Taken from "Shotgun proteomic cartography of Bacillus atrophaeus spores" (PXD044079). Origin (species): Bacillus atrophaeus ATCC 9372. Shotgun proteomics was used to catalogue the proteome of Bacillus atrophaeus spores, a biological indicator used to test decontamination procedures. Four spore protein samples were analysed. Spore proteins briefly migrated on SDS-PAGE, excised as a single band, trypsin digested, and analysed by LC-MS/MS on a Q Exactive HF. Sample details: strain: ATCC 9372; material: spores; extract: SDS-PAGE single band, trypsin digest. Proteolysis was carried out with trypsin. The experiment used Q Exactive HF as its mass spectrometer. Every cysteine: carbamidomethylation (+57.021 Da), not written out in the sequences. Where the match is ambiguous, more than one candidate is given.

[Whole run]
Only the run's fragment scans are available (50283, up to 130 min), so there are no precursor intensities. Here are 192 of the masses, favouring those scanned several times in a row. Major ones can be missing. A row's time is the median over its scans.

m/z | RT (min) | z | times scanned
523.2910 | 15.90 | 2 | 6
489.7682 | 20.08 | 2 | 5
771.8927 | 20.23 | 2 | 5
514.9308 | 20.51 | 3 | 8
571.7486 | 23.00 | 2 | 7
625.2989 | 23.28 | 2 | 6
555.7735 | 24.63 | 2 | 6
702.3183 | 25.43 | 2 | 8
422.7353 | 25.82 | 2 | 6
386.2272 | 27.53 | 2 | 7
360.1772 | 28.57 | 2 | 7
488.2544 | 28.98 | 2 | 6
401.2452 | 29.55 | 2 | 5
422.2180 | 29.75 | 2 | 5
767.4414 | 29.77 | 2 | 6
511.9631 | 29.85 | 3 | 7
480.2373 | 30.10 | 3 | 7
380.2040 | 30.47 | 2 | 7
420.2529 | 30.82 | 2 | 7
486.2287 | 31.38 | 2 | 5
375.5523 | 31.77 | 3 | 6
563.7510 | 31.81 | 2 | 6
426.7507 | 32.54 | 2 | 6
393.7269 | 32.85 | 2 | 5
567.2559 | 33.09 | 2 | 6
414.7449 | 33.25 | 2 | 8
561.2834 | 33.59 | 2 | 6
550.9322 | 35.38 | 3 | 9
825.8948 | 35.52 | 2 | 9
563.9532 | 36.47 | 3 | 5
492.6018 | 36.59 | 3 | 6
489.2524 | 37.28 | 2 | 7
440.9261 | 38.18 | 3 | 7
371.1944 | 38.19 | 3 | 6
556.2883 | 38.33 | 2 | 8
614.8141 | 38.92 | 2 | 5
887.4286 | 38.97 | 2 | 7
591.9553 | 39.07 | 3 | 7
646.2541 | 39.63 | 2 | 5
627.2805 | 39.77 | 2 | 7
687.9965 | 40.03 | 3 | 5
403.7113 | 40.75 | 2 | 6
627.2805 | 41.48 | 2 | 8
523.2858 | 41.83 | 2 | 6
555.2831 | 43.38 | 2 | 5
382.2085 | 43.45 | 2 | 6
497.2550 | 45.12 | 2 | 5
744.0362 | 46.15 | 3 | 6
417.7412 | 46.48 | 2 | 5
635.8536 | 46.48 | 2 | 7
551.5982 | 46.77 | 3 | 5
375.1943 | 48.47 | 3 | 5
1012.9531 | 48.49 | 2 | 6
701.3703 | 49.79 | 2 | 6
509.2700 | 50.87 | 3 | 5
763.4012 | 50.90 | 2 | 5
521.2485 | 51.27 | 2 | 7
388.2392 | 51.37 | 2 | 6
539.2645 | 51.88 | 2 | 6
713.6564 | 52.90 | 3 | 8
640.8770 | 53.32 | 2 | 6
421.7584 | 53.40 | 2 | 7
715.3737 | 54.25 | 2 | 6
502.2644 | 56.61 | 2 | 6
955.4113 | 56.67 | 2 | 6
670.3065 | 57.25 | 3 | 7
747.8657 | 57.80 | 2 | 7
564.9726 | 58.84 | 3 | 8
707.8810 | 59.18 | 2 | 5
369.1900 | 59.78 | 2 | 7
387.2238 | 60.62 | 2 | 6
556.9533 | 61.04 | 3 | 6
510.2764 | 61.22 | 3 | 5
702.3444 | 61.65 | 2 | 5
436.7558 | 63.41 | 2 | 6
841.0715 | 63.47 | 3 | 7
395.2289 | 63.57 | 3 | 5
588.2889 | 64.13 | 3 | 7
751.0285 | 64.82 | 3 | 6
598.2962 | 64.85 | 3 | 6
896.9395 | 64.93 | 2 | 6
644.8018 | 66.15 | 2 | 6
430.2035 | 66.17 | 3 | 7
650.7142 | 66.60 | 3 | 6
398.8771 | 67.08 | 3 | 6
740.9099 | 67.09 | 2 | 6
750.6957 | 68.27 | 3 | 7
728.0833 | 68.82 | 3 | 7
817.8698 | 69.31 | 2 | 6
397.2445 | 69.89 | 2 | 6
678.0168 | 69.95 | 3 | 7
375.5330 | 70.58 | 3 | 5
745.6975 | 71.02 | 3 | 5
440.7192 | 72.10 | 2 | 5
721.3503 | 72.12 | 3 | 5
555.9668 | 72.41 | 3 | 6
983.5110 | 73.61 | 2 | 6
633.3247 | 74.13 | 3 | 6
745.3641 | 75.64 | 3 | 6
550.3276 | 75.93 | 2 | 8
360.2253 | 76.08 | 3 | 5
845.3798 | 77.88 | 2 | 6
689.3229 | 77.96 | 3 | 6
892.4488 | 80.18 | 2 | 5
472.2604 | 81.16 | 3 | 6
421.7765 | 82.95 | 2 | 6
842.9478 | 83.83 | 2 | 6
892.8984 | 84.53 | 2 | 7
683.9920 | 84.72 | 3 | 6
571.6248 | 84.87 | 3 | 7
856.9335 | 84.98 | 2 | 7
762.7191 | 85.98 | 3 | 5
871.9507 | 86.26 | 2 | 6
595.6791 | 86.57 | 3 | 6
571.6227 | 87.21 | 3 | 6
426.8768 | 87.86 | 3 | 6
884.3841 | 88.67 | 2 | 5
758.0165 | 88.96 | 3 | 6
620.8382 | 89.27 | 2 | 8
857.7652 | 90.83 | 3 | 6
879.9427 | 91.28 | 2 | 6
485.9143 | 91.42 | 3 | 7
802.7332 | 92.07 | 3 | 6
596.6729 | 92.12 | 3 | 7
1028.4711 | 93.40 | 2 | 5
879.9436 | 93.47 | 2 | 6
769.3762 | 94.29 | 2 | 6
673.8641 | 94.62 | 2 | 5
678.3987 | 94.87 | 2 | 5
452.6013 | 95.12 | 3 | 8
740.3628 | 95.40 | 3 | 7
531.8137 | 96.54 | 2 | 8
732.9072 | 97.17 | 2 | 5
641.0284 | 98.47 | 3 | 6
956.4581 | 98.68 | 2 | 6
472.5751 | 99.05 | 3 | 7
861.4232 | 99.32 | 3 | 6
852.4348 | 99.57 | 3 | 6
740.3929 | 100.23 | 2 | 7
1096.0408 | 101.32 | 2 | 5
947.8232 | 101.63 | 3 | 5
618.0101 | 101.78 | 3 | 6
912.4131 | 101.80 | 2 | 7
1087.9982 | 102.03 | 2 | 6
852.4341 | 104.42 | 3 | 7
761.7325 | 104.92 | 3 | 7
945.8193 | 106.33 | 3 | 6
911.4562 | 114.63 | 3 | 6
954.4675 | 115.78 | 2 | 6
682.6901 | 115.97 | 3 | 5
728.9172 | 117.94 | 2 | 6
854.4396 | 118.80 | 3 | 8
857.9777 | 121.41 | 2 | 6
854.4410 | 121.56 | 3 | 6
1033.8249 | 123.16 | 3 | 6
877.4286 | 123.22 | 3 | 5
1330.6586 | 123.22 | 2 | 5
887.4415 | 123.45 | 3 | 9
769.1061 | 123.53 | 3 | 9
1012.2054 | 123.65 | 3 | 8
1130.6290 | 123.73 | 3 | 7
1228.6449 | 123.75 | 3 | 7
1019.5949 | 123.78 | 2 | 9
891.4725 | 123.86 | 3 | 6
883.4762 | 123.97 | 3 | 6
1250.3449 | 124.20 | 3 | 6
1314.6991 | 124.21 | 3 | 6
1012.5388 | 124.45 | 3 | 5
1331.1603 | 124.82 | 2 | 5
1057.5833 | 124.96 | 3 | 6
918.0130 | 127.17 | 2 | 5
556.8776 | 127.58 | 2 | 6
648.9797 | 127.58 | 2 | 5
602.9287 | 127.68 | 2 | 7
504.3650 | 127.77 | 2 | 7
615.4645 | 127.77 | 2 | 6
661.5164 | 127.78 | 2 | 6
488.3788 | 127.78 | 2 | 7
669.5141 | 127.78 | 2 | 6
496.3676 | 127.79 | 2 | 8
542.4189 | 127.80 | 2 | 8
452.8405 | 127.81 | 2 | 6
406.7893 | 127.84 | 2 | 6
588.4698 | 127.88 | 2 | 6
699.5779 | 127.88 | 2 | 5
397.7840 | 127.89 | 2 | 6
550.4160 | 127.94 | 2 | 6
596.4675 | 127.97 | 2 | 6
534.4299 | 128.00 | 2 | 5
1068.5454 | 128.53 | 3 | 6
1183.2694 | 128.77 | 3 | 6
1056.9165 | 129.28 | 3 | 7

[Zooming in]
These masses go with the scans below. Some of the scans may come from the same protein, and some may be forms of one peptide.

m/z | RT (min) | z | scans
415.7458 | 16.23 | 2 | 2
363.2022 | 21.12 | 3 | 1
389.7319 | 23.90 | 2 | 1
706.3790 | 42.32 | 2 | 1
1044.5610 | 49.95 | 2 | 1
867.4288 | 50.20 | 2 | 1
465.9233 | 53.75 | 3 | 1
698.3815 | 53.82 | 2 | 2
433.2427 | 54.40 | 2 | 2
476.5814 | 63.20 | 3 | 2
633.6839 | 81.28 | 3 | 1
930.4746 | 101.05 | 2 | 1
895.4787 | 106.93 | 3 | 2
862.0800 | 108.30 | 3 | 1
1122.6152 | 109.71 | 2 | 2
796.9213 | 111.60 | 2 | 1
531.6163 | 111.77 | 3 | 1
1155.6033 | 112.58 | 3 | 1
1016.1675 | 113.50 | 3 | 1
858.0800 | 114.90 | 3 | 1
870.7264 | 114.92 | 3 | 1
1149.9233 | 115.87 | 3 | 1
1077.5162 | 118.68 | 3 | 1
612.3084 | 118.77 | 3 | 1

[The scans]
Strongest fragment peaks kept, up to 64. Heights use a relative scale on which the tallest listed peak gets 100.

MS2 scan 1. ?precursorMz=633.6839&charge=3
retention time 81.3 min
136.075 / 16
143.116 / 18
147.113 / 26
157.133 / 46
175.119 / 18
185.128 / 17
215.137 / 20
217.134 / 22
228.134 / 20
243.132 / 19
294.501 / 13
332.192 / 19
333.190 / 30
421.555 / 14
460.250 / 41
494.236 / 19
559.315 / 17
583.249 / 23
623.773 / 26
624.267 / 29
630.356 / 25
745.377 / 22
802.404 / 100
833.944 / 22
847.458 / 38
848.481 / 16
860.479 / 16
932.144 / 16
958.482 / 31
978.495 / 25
Annotation:
y1: 147.11
y3: 332.19
y4: 460.25
y5: 559.32
y6: 630.36
y7: 745.38
y8: 802.40
y10: 958.48
b2: 243.13
a2: 215.14
int. IN: 228.13
Rank 1: IEKIVINMGVGDAVQNAK
Match probability: 99%
Alternatives: none

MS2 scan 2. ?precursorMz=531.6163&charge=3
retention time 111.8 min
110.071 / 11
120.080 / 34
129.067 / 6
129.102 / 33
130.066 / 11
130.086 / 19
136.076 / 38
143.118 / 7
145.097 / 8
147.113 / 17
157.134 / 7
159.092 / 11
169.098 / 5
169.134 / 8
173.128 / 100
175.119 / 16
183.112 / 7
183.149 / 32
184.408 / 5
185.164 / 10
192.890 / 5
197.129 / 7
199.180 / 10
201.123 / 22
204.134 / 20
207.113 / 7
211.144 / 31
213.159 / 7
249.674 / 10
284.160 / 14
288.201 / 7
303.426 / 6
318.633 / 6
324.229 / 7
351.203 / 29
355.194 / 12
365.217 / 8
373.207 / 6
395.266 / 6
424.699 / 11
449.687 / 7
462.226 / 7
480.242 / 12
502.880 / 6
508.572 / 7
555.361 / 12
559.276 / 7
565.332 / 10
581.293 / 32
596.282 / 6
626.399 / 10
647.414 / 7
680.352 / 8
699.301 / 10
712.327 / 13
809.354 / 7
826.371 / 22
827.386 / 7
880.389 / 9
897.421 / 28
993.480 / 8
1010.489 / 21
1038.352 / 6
Annotation:
y1: 147.11
y2: 204.13
y3: 351.20
y4: 480.24
y5: 581.29
y6: 712.33
y7: 826.37
y8: 897.42
y9: 1010.49
b2: 201.12
b4: 373.21
y1-H2O: 129.10
y1-NH3: 130.09
y4-H2O: 462.23
y7-NH3: 809.35
y8-NH3: 880.39
y9-NH3: 993.48
b2-H2O: 183.11
b3-H2O: 284.16
b4-H2O: 355.19
b6-H2O: 565.33
a2: 173.13
int. AP: 169.10
int. PL-CO: 183.15
int. PL: 211.14
int. PLL: 324.23
int. APLL: 395.27
imm(F): 120.08
Rank 1: SITAPLLANMTEFGK
Match probability: 99%
Alternatives: none

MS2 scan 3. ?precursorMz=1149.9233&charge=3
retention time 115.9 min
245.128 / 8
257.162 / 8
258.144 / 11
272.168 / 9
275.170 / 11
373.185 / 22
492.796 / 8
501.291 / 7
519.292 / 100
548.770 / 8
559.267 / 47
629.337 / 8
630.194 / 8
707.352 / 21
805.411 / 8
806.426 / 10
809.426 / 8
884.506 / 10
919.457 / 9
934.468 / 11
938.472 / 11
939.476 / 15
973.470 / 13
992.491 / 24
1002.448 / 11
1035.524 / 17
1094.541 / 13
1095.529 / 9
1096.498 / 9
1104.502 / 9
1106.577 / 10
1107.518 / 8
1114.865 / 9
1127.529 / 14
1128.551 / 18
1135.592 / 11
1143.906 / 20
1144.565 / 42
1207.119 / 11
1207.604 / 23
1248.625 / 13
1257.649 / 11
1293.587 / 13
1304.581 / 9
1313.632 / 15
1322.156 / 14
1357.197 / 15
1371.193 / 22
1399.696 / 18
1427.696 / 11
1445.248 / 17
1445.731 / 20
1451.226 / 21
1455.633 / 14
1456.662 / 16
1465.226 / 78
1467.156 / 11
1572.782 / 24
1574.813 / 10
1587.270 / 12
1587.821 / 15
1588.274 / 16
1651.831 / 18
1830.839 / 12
Annotation:
y2: 275.17
y4: 519.29
y6: 707.35
y7: 806.43
y8: 934.47
y9: 1035.52
y16^2+: 938.47
y26^2+: 1445.25
b5: 559.27
b8: 884.51
b15: 1572.78
b22^2+: 1207.12
b23^2+: 1257.65
b25^2+: 1371.19
b26^2+: 1399.70
b27^2+: 1465.23
y2-H2O: 257.16
y2-NH3: 258.14
y29-H2O^2+: 1587.82
y29-NH3^2+: 1588.27
b23-H2O^2+: 1248.63
prec-H2O^3+: 1143.91
int. PF: 245.13
int. PFQ: 373.19
Rank 1: VRGMDIVIVTTANSDEEARELLTQVGMPFQK
Match probability: 90%
Alternatives: none

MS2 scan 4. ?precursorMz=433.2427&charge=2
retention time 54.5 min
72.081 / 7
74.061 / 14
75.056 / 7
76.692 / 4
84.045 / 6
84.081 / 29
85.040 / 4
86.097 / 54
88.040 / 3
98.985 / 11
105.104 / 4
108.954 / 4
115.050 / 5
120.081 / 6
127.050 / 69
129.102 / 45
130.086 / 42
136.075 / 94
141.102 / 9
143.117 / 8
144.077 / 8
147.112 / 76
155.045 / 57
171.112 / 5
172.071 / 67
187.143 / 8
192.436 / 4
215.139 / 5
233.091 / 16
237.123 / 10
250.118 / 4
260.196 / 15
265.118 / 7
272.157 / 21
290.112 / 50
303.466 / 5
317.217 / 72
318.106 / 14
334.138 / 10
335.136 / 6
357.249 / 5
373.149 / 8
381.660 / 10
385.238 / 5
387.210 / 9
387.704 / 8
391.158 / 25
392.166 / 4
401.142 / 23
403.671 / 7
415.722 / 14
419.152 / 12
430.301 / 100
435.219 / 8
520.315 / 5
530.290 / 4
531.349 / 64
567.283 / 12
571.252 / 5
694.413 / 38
Annotation:
y1: 147.11
y2: 260.20
y3: 317.22
y4: 430.30
y5: 531.35
y6: 694.41
b2: 172.07
b3: 335.14
y1-H2O: 129.10
y1-NH3: 130.09
b2-NH3: 155.05
b3-NH3: 318.11
b4-NH3: 419.15
a2: 144.08
int. LG-CO: 143.12
int. LG: 171.11
int. TL-CO: 187.14
int. TL: 215.14
int. YT-CO: 237.12
int. YT: 265.12
int. TLG: 272.16
int. YTLG: 435.22
imm(T): 74.06
imm(K-NH3): 84.08
imm(L/I): 86.10
imm(Y): 136.08
Rank 1: GNYTLGIK
Match probability: 99%
Alternatives: none

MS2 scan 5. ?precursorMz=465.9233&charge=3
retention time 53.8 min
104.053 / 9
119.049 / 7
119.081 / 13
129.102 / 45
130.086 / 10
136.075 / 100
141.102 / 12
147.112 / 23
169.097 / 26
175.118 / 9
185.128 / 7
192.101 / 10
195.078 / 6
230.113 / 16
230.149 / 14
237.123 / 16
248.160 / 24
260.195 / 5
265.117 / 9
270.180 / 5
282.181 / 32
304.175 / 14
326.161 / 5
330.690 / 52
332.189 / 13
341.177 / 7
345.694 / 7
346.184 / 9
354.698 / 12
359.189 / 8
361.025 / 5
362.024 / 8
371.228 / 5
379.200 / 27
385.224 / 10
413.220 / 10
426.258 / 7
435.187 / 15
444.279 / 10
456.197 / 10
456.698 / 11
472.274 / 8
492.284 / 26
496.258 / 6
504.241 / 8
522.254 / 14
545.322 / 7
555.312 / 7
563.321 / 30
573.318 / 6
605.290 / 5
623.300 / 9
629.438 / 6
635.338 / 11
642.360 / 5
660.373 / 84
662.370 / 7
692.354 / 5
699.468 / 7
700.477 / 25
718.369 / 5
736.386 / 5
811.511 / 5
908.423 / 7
Annotation:
y1: 147.11
y2: 248.16
y3: 379.20
y4: 492.28
y5: 563.32
y6: 660.37
y6^2+: 330.69
b2: 265.12
b4: 522.25
b5: 635.34
b6: 736.39
y1-H2O: 129.10
y1-NH3: 130.09
y2-H2O: 230.15
y6-H2O: 642.36
b4-H2O: 504.24
b6-H2O: 718.37
a2: 237.12
int. PA-CO: 141.10
int. PA: 169.10
int. AL: 185.13
int. PAL: 282.18
int. TKE: 359.19
int. KEI: 371.23
int. PALM: 413.22
int. TKEI: 472.27
imm(M): 104.05
imm(Y): 136.08
Rank 1: YTKEITPALMTK
Match probability: 99%
Alternatives: none

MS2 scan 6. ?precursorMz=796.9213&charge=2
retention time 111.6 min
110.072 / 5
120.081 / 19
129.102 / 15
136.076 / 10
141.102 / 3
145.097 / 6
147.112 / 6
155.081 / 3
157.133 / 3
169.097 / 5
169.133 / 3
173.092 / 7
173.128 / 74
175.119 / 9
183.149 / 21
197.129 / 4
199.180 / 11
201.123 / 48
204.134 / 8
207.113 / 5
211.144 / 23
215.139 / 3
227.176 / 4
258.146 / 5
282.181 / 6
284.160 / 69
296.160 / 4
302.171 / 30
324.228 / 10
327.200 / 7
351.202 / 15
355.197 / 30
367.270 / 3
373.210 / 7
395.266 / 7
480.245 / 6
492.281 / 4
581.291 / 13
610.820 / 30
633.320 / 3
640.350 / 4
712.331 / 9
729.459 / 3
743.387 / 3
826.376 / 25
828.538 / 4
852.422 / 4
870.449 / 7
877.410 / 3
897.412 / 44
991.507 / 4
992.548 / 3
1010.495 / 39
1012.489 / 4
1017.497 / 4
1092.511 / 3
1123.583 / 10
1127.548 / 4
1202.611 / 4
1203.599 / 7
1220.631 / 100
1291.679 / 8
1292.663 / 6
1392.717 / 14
The same neutral mass as scan 2, in a different charge state and at about the same time. Shared peaks include scan 2's y2, y3, y4, y5, y6, y7, y8 and y9.
Annotation:
y1: 147.11
y2: 204.13
y3: 351.20
y4: 480.25
y5: 581.29
y6: 712.33
y7: 826.38
y8: 897.41
y9: 1010.50
y10: 1123.58
y11: 1220.63
y11^2+: 610.82
y12: 1291.68
y13: 1392.72
b2: 201.12
b3: 302.17
b4: 373.21
y1-H2O: 129.10
y11-H2O: 1202.61
y11-NH3: 1203.60
b3-H2O: 284.16
b4-H2O: 355.20
a2: 173.13
int. AP-CO: 141.10
int. TA-CO: 145.10
int. TA-H2O: 155.08
int. AP: 169.10
int. TA: 173.09
int. PL-CO: 183.15
int. IT-H2O: 197.13
int. LL-CO: 199.18
int. PL: 211.14
int. IT: 215.14
int. LL: 227.18
int. APL: 282.18
int. PLL: 324.23
int. APLL: 395.27
int. PLLANM: 640.35
imm(F): 120.08
Rank 1: SITAPLLANMTEFGK
Match probability: 99%
Alternatives: none

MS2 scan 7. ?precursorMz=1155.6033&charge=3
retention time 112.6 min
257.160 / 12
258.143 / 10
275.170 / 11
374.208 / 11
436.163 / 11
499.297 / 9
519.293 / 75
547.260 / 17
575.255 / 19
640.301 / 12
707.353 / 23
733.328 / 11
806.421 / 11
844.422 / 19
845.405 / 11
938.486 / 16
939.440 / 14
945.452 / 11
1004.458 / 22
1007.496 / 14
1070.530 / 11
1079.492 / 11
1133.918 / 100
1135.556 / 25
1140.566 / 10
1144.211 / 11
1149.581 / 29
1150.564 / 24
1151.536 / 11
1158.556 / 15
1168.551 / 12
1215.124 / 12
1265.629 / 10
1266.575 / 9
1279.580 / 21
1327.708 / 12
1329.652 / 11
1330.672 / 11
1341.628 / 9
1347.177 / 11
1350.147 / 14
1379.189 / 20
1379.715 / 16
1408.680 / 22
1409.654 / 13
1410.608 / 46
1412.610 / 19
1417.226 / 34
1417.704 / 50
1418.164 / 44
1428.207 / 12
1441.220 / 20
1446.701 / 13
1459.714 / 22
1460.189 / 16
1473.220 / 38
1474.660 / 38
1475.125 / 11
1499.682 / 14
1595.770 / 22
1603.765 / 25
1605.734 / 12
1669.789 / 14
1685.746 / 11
Annotation:
y2: 275.17
y4: 519.29
y6: 707.35
y7: 806.42
y16^2+: 938.49
b5: 575.26
b21^2+: 1158.56
b22^2+: 1215.12
b23^2+: 1265.63
b24^2+: 1329.65
b25^2+: 1379.19
b27^2+: 1473.22
y2-H2O: 257.16
y2-NH3: 258.14
y24-NH3^2+: 1330.67
y25-H2O^2+: 1379.72
y29-H2O^2+: 1595.77
a5: 547.26
prec-CH4SO^3+: 1133.92
prec-NH3^3+: 1149.58
Rank 1: VRGM(ox)DIVIVTTANSDEEARELLTQVGMPFQK as its M+1 isotope
Match probability: 90%
Alternatives: none

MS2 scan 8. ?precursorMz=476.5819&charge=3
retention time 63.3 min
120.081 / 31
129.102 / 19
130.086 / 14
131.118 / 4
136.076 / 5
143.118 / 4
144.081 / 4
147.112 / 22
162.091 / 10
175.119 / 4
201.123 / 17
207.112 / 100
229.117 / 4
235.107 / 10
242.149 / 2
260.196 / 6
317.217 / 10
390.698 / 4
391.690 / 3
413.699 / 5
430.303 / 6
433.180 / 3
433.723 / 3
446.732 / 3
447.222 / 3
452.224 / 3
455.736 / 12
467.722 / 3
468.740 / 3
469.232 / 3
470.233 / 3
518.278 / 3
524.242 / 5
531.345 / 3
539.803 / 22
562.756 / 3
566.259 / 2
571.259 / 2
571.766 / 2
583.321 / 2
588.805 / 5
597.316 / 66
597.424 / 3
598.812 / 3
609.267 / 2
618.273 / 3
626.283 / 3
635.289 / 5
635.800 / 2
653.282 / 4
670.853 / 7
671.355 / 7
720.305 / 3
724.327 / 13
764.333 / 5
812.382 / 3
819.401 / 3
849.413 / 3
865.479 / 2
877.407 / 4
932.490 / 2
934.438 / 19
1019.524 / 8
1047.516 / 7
Compared with scan 4, this peptide measures about 562.25 Da heavier. The peaks in common include scan 4's y1, y2, y3, y4 and y5.
Annotation:
y1: 147.11
y2: 260.20
y3: 317.22
y4: 430.30
y5: 531.35
y8: 865.48
y10^2+: 539.80
y11^2+: 597.32
y12^2+: 670.85
b2: 235.11
y1-H2O: 129.10
y1-NH3: 130.09
y11-NH3^2+: 588.81
a2: 207.11
imm(F): 120.08
imm(Y): 136.08
y12^2+ isotope: 671.36
Rank 1: SFDGRGNYTLGIK
Match probability: 99%
Alternatives: none

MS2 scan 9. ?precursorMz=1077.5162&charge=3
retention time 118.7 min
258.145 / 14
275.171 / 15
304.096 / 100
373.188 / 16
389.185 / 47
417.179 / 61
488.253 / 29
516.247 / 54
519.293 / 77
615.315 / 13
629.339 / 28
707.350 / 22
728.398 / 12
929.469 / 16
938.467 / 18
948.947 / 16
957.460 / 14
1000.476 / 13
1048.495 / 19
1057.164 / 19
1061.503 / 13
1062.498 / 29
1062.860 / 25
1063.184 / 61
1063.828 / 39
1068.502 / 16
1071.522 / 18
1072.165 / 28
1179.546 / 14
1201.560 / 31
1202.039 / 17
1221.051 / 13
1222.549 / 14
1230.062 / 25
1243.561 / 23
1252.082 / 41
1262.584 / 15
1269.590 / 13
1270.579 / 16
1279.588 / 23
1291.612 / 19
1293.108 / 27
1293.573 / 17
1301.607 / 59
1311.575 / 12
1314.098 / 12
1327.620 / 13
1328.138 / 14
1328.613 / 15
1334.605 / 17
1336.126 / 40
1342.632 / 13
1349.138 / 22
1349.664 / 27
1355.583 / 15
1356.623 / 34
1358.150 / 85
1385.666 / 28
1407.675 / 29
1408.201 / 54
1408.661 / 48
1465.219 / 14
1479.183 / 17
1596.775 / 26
Annotation:
y2: 275.17
y4: 519.29
y6: 707.35
y16^2+: 938.47
y21^2+: 1201.56
y22^2+: 1252.08
y23^2+: 1301.61
y24^2+: 1358.15
y25^2+: 1407.68
b3: 304.10
b4: 417.18
b5: 516.25
b6: 629.34
b7: 728.40
b13: 1355.58
b23^2+: 1262.58
b25^2+: 1356.62
y2-NH3: 258.15
y16-H2O^2+: 929.47
y22-NH3^2+: 1243.56
y23-NH3^2+: 1293.11
y24-H2O^2+: 1349.14
a4: 389.19
a5: 488.25
prec-H2O^3+: 1071.52
int. PFQ: 373.19
Rank 1: GMDIVIVTTANSDEEARELLTQVGMPFQK, carrying a calcium ion in place of two protons (+37.947 Da) at an undetermined site
Match probability: 40%
Alternatives: none

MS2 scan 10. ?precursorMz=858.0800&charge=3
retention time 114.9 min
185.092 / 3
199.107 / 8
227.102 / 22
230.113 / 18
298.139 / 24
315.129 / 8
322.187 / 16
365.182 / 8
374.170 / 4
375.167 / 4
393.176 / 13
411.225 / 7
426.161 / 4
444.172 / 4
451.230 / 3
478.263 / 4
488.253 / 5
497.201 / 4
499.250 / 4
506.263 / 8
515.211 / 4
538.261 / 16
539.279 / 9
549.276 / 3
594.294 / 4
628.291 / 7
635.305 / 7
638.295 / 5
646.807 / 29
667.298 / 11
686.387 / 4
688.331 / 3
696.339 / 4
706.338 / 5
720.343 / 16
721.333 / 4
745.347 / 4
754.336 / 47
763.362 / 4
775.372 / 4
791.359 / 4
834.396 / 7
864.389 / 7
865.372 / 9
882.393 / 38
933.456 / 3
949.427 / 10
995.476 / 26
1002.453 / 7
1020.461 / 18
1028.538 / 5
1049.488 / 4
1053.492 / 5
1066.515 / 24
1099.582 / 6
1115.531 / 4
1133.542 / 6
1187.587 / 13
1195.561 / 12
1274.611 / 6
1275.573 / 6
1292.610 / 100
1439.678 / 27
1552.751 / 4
Annotation:
y2: 322.19
y3: 451.23
y4: 538.26
y5: 667.30
y6: 754.34
y7: 882.39
y8: 995.48
y9: 1066.52
y10: 1195.56
y11: 1292.61
y11^2+: 646.81
y12: 1439.68
y12^2+: 720.34
y13: 1552.75
b3: 230.11
b4: 393.18
b5: 506.26
b6: 635.31
b7: 706.34
b8: 763.36
b9: 834.40
b10: 949.43
b11: 1020.46
b12: 1133.54
y7-H2O: 864.39
y7-NH3: 865.37
y9-NH3: 1049.49
y11-H2O: 1274.61
y11-NH3: 1275.57
y11-NH3^2+: 638.30
b4-H2O: 375.17
b5-H2O: 488.25
b7-H2O: 688.33
b8-H2O: 745.35
b11-H2O: 1002.45
b12-H2O: 1115.53
a4: 365.18
a5: 478.26
int. PE-CO: 199.11
int. PE: 227.10
int. PEA: 298.14
int. AGAD: 315.13
int. FPE: 374.17
int. PEAL: 411.23
int. PEALQ: 539.28
Rank 1: SAAYIEAGADAIFPEALQSESEFR
Match probability: 99%
Alternatives: none

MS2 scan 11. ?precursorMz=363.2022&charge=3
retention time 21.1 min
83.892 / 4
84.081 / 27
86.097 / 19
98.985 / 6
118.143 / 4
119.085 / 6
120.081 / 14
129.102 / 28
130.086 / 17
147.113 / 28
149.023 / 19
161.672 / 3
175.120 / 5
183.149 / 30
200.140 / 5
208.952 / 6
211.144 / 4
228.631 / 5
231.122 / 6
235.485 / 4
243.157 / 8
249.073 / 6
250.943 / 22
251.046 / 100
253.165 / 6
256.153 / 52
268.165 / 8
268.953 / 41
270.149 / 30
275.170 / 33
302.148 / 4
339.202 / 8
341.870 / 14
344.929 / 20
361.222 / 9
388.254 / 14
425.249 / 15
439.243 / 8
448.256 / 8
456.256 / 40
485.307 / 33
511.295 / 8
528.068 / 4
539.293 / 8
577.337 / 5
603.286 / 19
Annotation:
y1: 147.11
y3: 275.17
y4: 388.25
y5: 485.31
y5^2+: 243.16
b4: 456.26
b4^2+: 228.63
b5: 603.29
b5^2+: 302.15
y1-H2O: 129.10
y1-NH3: 130.09
y2-H2O: 200.14
b2-NH3: 253.17
b5-CH4SO: 539.29
prec-CH4SO^3+: 341.87
int. PIG: 268.17
int. PIGA: 339.20
imm(K-NH3): 84.08
imm(L/I): 86.10
Rank 1: LREGM(ox)PIGAK
Match probability: 99%
Alternatives: none

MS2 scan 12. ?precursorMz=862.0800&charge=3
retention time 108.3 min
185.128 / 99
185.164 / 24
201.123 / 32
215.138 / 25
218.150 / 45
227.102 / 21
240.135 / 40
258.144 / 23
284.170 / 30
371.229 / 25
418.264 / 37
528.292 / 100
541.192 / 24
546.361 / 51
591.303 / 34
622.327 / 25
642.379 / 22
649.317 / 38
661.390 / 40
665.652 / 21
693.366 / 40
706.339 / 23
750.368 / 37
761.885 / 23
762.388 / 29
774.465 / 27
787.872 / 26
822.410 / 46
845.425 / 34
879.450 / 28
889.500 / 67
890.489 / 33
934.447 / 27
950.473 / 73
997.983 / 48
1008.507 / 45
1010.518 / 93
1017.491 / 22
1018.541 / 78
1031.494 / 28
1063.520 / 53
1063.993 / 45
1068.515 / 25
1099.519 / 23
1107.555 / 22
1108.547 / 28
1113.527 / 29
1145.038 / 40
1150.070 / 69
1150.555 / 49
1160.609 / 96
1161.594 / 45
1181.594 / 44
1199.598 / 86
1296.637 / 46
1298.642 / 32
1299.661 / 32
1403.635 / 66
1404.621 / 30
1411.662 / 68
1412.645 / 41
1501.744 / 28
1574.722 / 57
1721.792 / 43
Annotation:
y2: 218.15
y4: 418.26
y5: 546.36
y6: 661.39
y7: 774.47
y8: 889.50
y9: 1018.54
y10: 1181.59
y10^2+: 591.30
y11: 1296.64
y12: 1411.66
y12^2+: 706.34
y13: 1574.72
y13^2+: 787.87
y14: 1721.79
b2: 258.14
b3: 371.23
b5: 649.32
b6: 750.37
b8: 1010.52
b11: 1403.64
y2-NH3: 201.12
b2-H2O: 240.14
int. IA: 185.13
int. TI: 215.14
int. FYDD: 541.19
Rank 1: KELYDTIFYDDYEDLDKSIAK
Match probability: 99%
Alternatives: none

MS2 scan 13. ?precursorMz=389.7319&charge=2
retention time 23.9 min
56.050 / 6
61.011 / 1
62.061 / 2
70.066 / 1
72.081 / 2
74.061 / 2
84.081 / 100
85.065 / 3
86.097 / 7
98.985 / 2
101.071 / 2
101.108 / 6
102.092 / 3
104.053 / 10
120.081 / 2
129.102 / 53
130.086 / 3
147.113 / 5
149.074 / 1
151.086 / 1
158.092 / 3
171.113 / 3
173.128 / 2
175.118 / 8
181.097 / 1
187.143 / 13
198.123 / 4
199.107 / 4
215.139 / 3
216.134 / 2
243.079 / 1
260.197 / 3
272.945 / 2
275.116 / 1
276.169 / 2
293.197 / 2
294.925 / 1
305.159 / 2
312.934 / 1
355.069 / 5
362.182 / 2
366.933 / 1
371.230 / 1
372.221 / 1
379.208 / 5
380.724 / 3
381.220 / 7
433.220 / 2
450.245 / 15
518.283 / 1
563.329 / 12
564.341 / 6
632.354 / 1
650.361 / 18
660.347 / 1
Annotation:
y1: 175.12
y3: 379.21
y4: 450.25
y5: 563.33
y6: 650.36
b2: 216.13
y1-NH3: 158.09
y2-NH3: 305.16
y3-NH3: 362.18
y4-NH3: 433.22
y6-H2O: 632.35
b2-H2O: 198.12
b2-NH3: 199.11
a1: 101.11
prec-H2O^2+: 380.72
prec-NH3^2+: 381.22
imm(K-NH3): 84.08
imm(L/I): 86.10
imm(F): 120.08
Rank 1: KSIAGFR
Match probability: 99%
Alternatives: none

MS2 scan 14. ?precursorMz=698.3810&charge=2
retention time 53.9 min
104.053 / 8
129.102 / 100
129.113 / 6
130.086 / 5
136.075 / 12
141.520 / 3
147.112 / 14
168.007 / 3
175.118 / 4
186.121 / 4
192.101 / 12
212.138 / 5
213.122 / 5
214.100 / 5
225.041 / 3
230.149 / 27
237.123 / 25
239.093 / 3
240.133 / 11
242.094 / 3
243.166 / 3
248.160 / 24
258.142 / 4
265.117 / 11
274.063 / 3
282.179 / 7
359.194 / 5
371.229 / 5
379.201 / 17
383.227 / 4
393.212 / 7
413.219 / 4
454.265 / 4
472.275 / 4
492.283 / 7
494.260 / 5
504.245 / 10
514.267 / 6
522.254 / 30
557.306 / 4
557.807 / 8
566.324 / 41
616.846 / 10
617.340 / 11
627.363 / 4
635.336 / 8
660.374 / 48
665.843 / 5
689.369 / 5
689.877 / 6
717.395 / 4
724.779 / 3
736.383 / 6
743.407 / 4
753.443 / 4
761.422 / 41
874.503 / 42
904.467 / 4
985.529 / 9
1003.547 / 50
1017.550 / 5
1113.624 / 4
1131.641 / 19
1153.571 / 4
The same neutral mass as scan 5, in a different charge state and at about the same time. Recurring here: scan 5's b4, b5, b6, y1, y2, y3, y4 and y6.
Annotation:
y1: 147.11
y2: 248.16
y3: 379.20
y4: 492.28
y6: 660.37
y7: 761.42
y8: 874.50
y9: 1003.55
y10: 1131.64
y10^2+: 566.32
y11^2+: 616.85
b2: 265.12
b3: 393.21
b4: 522.25
b5: 635.34
b6: 736.38
b8: 904.47
b9: 1017.55
y1-H2O: 129.10
y1-NH3: 130.09
y2-H2O: 230.15
y7-H2O: 743.41
y9-H2O: 985.53
y10-H2O: 1113.62
y10-NH3^2+: 557.81
b4-H2O: 504.25
a2: 237.12
a4: 494.26
prec-H2O^2+: 689.37
int. KE-H2O: 240.13
int. KE: 258.14
int. PAL: 282.18
int. TKE: 359.19
int. KEI: 371.23
int. ITPA: 383.23
int. PALM: 413.22
int. TKEI: 472.28
int. PALMT: 514.27
imm(M): 104.05
imm(Y): 136.08
Rank 1: YTKEITPALMTK
Match probability: 99%
Alternatives: none

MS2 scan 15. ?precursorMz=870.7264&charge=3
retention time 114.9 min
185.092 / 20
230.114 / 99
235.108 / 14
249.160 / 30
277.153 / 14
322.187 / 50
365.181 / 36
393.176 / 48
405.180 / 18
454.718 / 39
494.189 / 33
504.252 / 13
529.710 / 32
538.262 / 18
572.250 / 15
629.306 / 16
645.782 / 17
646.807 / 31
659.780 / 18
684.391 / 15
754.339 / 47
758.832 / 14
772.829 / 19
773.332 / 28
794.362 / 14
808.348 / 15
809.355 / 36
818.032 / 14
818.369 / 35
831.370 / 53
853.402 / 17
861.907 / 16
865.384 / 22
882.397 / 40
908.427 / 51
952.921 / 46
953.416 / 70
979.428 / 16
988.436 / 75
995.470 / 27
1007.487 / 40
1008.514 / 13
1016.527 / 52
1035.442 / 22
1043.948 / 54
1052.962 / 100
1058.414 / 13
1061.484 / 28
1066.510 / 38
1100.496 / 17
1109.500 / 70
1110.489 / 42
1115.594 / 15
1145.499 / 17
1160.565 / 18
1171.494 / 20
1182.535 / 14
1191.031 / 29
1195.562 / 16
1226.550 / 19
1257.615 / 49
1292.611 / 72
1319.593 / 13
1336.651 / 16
Against scan 10, this peptide measures about 37.94 Da heavier. The peaks in common include that scan's y4, y6, y7, y8, y9, y10, y11 and y11^2+. Shifted by that mass: scan 10's b11 to 1058.41, b12 to 1171.49.
Annotation:
y2: 322.19
y4: 538.26
y6: 754.34
y7: 882.40
y8: 995.47
y9: 1066.51
y10: 1195.56
y11: 1292.61
y11^2+: 646.81
y17^2+: 952.92
y18^2+: 988.44
y19^2+: 1052.96
y20^2+: 1109.50
y21^2+: 1191.03
y21^3+: 794.36
y22^2+: 1226.55
y22^3+: 818.03
b3: 230.11
b4: 393.18
b11: 1058.41
b12: 1171.49
y18-H2O^2+: 979.43
y19-H2O^2+: 1043.95
y20-H2O^2+: 1100.50
y21-NH3^2+: 1182.54
a4: 365.18
int. AY: 235.11
int. YI-CO: 249.16
int. YI: 277.15
y22^3+ isotope: 818.37
y17^2+ isotope: 953.42
Rank 1: SAAYIEAGADAIFPEALQSESEFR plus a calcium ion in place of two protons (+37.947 Da), site not determined
Match probability: 90%
Alternatives: none

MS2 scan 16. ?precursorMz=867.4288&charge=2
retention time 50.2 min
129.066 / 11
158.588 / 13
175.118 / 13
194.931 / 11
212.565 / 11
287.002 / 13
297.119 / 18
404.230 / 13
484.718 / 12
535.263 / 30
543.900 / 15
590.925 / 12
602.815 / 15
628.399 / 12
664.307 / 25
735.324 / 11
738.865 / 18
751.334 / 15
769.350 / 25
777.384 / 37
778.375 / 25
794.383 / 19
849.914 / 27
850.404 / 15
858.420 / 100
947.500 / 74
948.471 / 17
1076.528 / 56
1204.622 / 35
Annotation:
y1: 175.12
y3: 404.23
y4: 535.26
y5: 664.31
y6: 777.38
y8: 947.50
y9: 1076.53
y10: 1204.62
y10^2+: 602.82
y13^2+: 738.87
y14-NH3^2+: 794.38
b3-H2O: 297.12
b7-H2O: 769.35
prec-H2O^2+: 858.42
Rank 1: EQGSQKEGLLEMQTR
Match probability: 99%
Alternatives: none

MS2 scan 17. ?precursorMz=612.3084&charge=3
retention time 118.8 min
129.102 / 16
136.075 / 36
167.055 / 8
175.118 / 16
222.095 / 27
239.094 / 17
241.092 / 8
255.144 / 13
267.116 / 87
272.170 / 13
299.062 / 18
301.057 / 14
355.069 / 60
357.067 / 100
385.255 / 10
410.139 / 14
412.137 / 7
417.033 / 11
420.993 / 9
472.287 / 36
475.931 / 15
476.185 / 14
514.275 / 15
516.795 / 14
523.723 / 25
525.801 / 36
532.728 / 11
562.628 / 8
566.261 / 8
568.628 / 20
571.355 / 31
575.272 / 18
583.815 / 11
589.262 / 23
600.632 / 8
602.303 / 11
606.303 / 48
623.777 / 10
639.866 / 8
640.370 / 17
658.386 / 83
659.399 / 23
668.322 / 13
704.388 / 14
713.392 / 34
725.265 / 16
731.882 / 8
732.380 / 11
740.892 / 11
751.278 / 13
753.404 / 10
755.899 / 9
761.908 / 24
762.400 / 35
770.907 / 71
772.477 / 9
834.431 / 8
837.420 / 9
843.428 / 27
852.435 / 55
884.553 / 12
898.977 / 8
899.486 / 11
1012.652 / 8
Annotation:
y1: 175.12
y2: 272.17
y3: 385.26
y4: 472.29
y5: 571.36
y6: 658.39
y8: 884.55
y9: 1012.65
y11^2+: 639.87
y12^2+: 713.39
y12^3+: 475.93
y13^2+: 770.91
y13^3+: 514.28
y14^2+: 852.44
y14^3+: 568.63
b3: 410.14
b7^2+: 476.19
b8^2+: 532.73
b9^2+: 589.26
y2-NH3: 255.14
y6-H2O: 640.37
y12-H2O^2+: 704.39
y13-H2O^2+: 761.91
y13-NH3^2+: 762.40
y14-H2O^2+: 843.43
b8-H2O^2+: 523.72
b10-H2O^2+: 623.78
a2: 267.12
prec-H2O^3+: 606.30
imm(Y): 136.08
Rank 1: MYDFLDKLISVSLPR with a calcium ion in place of two protons (+37.947 Da) (unlocalised)
Match probability: 90%
Alternatives: none

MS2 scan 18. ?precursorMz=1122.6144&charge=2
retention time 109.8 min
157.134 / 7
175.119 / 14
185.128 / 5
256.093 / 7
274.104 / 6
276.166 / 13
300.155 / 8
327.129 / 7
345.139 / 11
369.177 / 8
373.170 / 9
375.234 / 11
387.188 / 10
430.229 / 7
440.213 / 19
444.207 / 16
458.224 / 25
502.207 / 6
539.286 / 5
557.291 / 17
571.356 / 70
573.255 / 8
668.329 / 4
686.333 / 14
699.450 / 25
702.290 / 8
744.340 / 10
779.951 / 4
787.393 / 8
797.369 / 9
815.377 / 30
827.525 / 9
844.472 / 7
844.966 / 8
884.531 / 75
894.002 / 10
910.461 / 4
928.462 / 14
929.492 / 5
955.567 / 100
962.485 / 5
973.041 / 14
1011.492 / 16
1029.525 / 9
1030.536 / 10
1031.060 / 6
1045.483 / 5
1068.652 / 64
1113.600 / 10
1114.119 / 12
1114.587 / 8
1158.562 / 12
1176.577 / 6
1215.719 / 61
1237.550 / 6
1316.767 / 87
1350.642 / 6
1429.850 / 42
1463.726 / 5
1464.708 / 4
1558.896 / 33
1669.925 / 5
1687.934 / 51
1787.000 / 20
Annotation:
y1: 175.12
y2: 276.17
y3: 375.23
y5: 571.36
y6: 699.45
y8: 884.53
y9: 955.57
y10: 1068.65
y11: 1215.72
y12: 1316.77
y13: 1429.85
y14: 1558.90
y14^2+: 779.95
y15: 1687.93
y15^2+: 844.47
y16: 1787.00
y16^2+: 894.00
y18^2+: 973.04
b2: 185.13
b3: 300.16
b4: 387.19
b5: 458.22
b6: 557.29
b7: 686.33
b8: 815.38
b9: 928.46
b11: 1176.58
y15-H2O: 1669.93
b4-H2O: 369.18
b5-H2O: 440.21
b6-H2O: 539.29
b7-H2O: 668.33
b8-H2O: 797.37
b10-H2O: 1011.49
b11-H2O: 1158.56
a2: 157.13
a5: 430.23
prec-H2O^2+: 1113.60
int. DSA-H2O: 256.09
int. DSA: 274.10
int. DSAV: 373.17
Rank 1: AIDSAVEELTFIAGQKPVVTR
Match probability: 99%
Alternatives: none

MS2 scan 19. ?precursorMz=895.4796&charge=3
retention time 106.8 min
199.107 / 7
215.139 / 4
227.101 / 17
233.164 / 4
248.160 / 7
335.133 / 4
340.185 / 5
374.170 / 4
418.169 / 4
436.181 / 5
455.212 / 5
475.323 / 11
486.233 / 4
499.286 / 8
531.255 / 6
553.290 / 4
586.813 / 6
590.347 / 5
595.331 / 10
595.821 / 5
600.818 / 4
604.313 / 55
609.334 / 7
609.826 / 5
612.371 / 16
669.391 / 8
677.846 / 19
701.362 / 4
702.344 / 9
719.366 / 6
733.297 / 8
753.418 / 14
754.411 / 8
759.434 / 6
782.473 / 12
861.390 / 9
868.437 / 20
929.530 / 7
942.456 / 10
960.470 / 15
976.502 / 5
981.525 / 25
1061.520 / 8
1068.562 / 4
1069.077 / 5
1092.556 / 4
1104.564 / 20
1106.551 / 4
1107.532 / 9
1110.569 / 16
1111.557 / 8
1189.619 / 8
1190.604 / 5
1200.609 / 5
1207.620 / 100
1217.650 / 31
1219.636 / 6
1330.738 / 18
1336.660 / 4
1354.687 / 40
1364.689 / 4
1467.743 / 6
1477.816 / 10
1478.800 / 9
Annotation:
y2: 248.16
y4: 475.32
y5: 590.35
y6: 753.42
y7: 868.44
y8: 981.53
y9: 1110.57
y10: 1207.62
y10^2+: 604.31
y11: 1354.69
y11^2+: 677.85
b3: 335.13
b4: 436.18
b7: 719.37
b9: 976.50
b10: 1104.56
b11: 1217.65
b11^2+: 609.33
b12: 1330.74
b13: 1477.82
y9-H2O: 1092.56
y10-H2O: 1189.62
y10-NH3: 1190.60
y11-H2O: 1336.66
b4-H2O: 418.17
b5-H2O: 531.26
b7-H2O: 701.36
b7-NH3: 702.34
b11-NH3: 1200.61
b11-NH3^2+: 600.82
int. PE-CO: 199.11
int. TL: 215.14
int. PE: 227.10
int. PEI: 340.19
int. FPE: 374.17
int. PEID: 455.21
int. IKEQ: 499.29
int. PEIDYD: 733.30
Rank 1: GNYTLGIKEQLIFPEIDYDKVTK
Match probability: 99%
Alternatives: none

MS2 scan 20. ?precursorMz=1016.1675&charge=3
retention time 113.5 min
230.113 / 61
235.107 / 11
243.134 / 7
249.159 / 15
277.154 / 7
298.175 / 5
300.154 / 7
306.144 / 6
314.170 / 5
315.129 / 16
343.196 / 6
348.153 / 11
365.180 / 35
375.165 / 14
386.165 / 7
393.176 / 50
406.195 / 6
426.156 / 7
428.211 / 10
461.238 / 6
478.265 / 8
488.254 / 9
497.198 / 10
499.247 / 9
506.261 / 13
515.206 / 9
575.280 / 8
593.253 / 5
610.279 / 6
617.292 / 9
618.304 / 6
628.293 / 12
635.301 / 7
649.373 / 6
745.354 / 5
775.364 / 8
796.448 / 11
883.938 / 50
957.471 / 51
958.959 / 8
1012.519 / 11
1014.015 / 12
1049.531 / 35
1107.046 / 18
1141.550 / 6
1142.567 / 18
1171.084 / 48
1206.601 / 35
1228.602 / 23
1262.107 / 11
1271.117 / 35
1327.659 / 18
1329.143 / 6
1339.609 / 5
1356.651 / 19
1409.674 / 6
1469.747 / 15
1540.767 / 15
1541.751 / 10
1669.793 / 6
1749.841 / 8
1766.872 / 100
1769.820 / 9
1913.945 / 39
Against scan 10, the neutral mass is about 474.26 Da heavier. Shared peaks include that scan's b3, b4, b5 and b6. Shifted by that mass: scan 10's y2 to 796.45 (y6 here), y4 to 1012.52 (y8 here), y5 to 1141.55 (y9 here), y6 to 1228.60 (y10 here), y7 to 1356.65 (y11 here).
Annotation:
y5: 649.37
y6: 796.45
y8: 1012.52
y9: 1141.55
y10: 1228.60
y11: 1356.65
y12: 1469.75
y13: 1540.77
y15: 1766.87
y15^2+: 883.94
y16: 1913.95
y16^2+: 957.47
y17^2+: 1014.02
y18^2+: 1049.53
y19^2+: 1107.05
y20^2+: 1142.57
y21^2+: 1171.08
y22^2+: 1206.60
y23^2+: 1271.12
y24^2+: 1327.66
b3: 230.11
b4: 393.18
b5: 506.26
b6: 635.30
y15-NH3: 1749.84
y23-H2O^2+: 1262.11
b4-H2O: 375.17
b5-H2O: 488.25
b6-H2O: 617.29
b8-H2O: 745.35
a4: 365.18
a5: 478.27
int. AY: 235.11
int. IE: 243.13
int. YI-CO: 249.16
int. YI: 277.15
int. DAI: 300.15
int. AAY: 306.14
int. IEA: 314.17
int. AGAD: 315.13
int. YIE: 406.20
Rank 1: SAAYIEAGADAIFPEALQSESEFRQFAK
Match probability: 99%
Alternatives: none

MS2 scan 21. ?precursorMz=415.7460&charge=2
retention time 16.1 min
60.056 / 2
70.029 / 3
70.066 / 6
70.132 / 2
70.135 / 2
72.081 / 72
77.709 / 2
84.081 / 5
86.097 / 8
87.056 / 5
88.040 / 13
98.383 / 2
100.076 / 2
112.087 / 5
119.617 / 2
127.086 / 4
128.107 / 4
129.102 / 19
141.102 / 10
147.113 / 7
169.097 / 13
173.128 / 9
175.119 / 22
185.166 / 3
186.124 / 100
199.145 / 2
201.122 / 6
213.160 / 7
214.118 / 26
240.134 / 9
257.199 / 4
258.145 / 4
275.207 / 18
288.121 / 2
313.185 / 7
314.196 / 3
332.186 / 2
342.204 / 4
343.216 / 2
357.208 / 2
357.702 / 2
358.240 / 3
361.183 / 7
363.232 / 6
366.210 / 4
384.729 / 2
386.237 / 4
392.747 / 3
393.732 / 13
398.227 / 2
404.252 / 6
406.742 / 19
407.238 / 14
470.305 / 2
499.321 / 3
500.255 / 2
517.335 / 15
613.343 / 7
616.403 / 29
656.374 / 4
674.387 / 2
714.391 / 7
Annotation:
y1: 175.12
y3: 361.18
y6^2+: 366.21
b2: 201.12
b4: 470.31
b6: 656.37
y4-NH3: 500.26
y5-NH3: 613.34
y6-NH3: 714.39
y6-H2O^2+: 357.21
y6-NH3^2+: 357.70
a2: 173.13
prec-H2O^2+: 406.74
prec-NH3^2+: 407.24
imm(V): 72.08
imm(L/I): 86.10
imm(R-NH3): 112.09
Rank 1: VTLRGER
Match probability: 95%
Alternatives: none
Looks chimeric with: NVVLEKK, charge 2, m/z 415.26; its peaks: y1 147.11, b2 214.12, y2 275.21, b3 313.19, y3 404.25, y4 517.34, y5 616.40

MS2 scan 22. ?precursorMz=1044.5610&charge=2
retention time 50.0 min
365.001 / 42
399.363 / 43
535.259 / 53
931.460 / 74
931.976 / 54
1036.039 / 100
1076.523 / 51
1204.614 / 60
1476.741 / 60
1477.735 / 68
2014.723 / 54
Against scan 16, this peptide measures about 354.26 Da heavier. Recurring here: that scan's y4, y9 and y10.
Annotation:
y4: 535.26
y9: 1076.52
y10: 1204.61
y13: 1476.74
y16^2+: 931.46
prec-NH3^2+: 1036.04
y13 isotope: 1477.74
Rank 1: LIKEQGSQKEGLLEMQTR
Match probability: 90%
Alternatives: none

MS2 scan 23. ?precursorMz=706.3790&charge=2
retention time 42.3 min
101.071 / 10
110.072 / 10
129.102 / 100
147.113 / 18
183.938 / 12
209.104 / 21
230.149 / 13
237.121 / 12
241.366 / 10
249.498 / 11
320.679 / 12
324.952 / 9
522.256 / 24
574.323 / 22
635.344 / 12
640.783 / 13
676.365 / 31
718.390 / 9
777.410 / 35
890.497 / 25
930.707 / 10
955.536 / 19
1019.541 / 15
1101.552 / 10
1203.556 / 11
Compared with scan 5, the neutral mass is about 16.00 Da heavier. Shared peaks include that scan's b4, b5 and y1. Shifted by that mass: that scan's y6 to 676.37.
Annotation:
y1: 147.11
y6: 676.37
y7: 777.41
y8: 890.50
y9: 1019.54
y10^2+: 574.32
b4: 522.26
b5: 635.34
y1-H2O: 129.10
y2-H2O: 230.15
a2: 237.12
Rank 1: YTKEITPALM(ox)TK
Match probability: 99%
Alternatives: none

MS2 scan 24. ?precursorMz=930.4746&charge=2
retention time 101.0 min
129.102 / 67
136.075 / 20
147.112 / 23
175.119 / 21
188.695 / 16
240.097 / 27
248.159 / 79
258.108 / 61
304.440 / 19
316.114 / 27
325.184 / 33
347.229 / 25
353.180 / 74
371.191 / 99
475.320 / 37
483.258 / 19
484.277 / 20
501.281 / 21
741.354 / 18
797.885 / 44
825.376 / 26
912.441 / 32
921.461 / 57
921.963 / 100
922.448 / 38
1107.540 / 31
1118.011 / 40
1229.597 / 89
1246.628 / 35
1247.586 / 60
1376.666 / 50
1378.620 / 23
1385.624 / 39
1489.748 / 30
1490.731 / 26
Annotation:
y1: 147.11
y2: 248.16
y3: 347.23
y4: 475.32
y10: 1229.60
y11: 1376.67
y12: 1489.75
b2: 258.11
b3: 371.19
b4: 484.28
b9: 1107.54
b11: 1385.62
y1-H2O: 129.10
b2-H2O: 240.10
b3-H2O: 353.18
b13-H2O^2+: 797.89
prec-H2O^2+: 921.46
prec-NH3^2+: 921.96
imm(Y): 136.08
Rank 1: EQLIFPEIDYDKVTK and a sodium ion in place of a proton (+21.982 Da), position not fixed by the fragments
Match probability: 90%
Alternatives: none

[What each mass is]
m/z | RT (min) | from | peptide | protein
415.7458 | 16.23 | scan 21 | VTLRGER | rplE
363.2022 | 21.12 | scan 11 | LREGM(ox)PIGAK | rplE
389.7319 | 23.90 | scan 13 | KSIAGFR | rplE
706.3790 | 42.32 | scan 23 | YTKEITPALM(ox)TK | rplE
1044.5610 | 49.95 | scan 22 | LIKEQGSQKEGLLEMQTR | Methylisocitrate lyase (A0ABM5LYM6)
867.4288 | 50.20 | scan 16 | EQGSQKEGLLEMQTR | Methylisocitrate lyase (A0ABM5LYM6)
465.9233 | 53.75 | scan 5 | YTKEITPALMTK | rplE
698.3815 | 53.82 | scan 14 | YTKEITPALMTK | rplE
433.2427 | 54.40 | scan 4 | GNYTLGIK | rplE
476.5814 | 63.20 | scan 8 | SFDGRGNYTLGIK | rplE
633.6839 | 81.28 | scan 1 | IEKIVINMGVGDAVQNAK | rplE
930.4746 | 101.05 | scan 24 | EQLIFPEIDYDKVTK and a sodium ion in place of a proton (+21.982 Da), position not fixed by the fragments | rplE
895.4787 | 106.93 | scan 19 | GNYTLGIKEQLIFPEIDYDKVTK | rplE
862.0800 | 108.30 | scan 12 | KELYDTIFYDDYEDLDKSIAK | Methylisocitrate lyase (A0ABM5LYM6)
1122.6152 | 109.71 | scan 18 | AIDSAVEELTFIAGQKPVVTR | rplE
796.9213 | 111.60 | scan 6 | SITAPLLANMTEFGK | Methylisocitrate lyase (A0ABM5LYM6)
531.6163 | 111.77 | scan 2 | SITAPLLANMTEFGK | Methylisocitrate lyase (A0ABM5LYM6)
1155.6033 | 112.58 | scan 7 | VRGM(ox)DIVIVTTANSDEEARELLTQVGMPFQK as its M+1 isotope | rplE
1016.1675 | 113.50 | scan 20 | SAAYIEAGADAIFPEALQSESEFRQFAK | Methylisocitrate lyase (A0ABM5LYM6)
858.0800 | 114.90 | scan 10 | SAAYIEAGADAIFPEALQSESEFR | Methylisocitrate lyase (A0ABM5LYM6)
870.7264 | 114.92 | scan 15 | SAAYIEAGADAIFPEALQSESEFR with a calcium ion in place of two protons (+37.947 Da); the site is not settled | Methylisocitrate lyase (A0ABM5LYM6)
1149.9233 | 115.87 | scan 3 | VRGMDIVIVTTANSDEEARELLTQVGMPFQK | rplE
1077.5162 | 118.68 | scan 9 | GMDIVIVTTANSDEEARELLTQVGMPFQK and a calcium ion in place of two protons (+37.947 Da), position not fixed by the fragments (only a guess) | rplE, if the peptide is right
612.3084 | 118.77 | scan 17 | MYDFLDKLISVSLPR with a calcium ion in place of two protons (+37.947 Da); the site is not settled | rplE

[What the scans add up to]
- Scans 1, 3, 4, 5, 7, 8, 11, 13, 14, 17, 18, 19, 21, 23 and 24: 12 peptides of Large ribosomal subunit protein uL5 (rplE, A0ABM5M3M0). These scans cover residues 8-19, 31-69, 72-110 and 121-179 of its 179 residues. Scan 9 may belong here too.
- Scans 2, 6, 10, 12, 15, 16, 20 and 22: 6 peptides of Methylisocitrate lyase (BATR1942_10365, A0ABM5LYM6). These scans cover residues 178-220 and 257-295 of its 301 residues.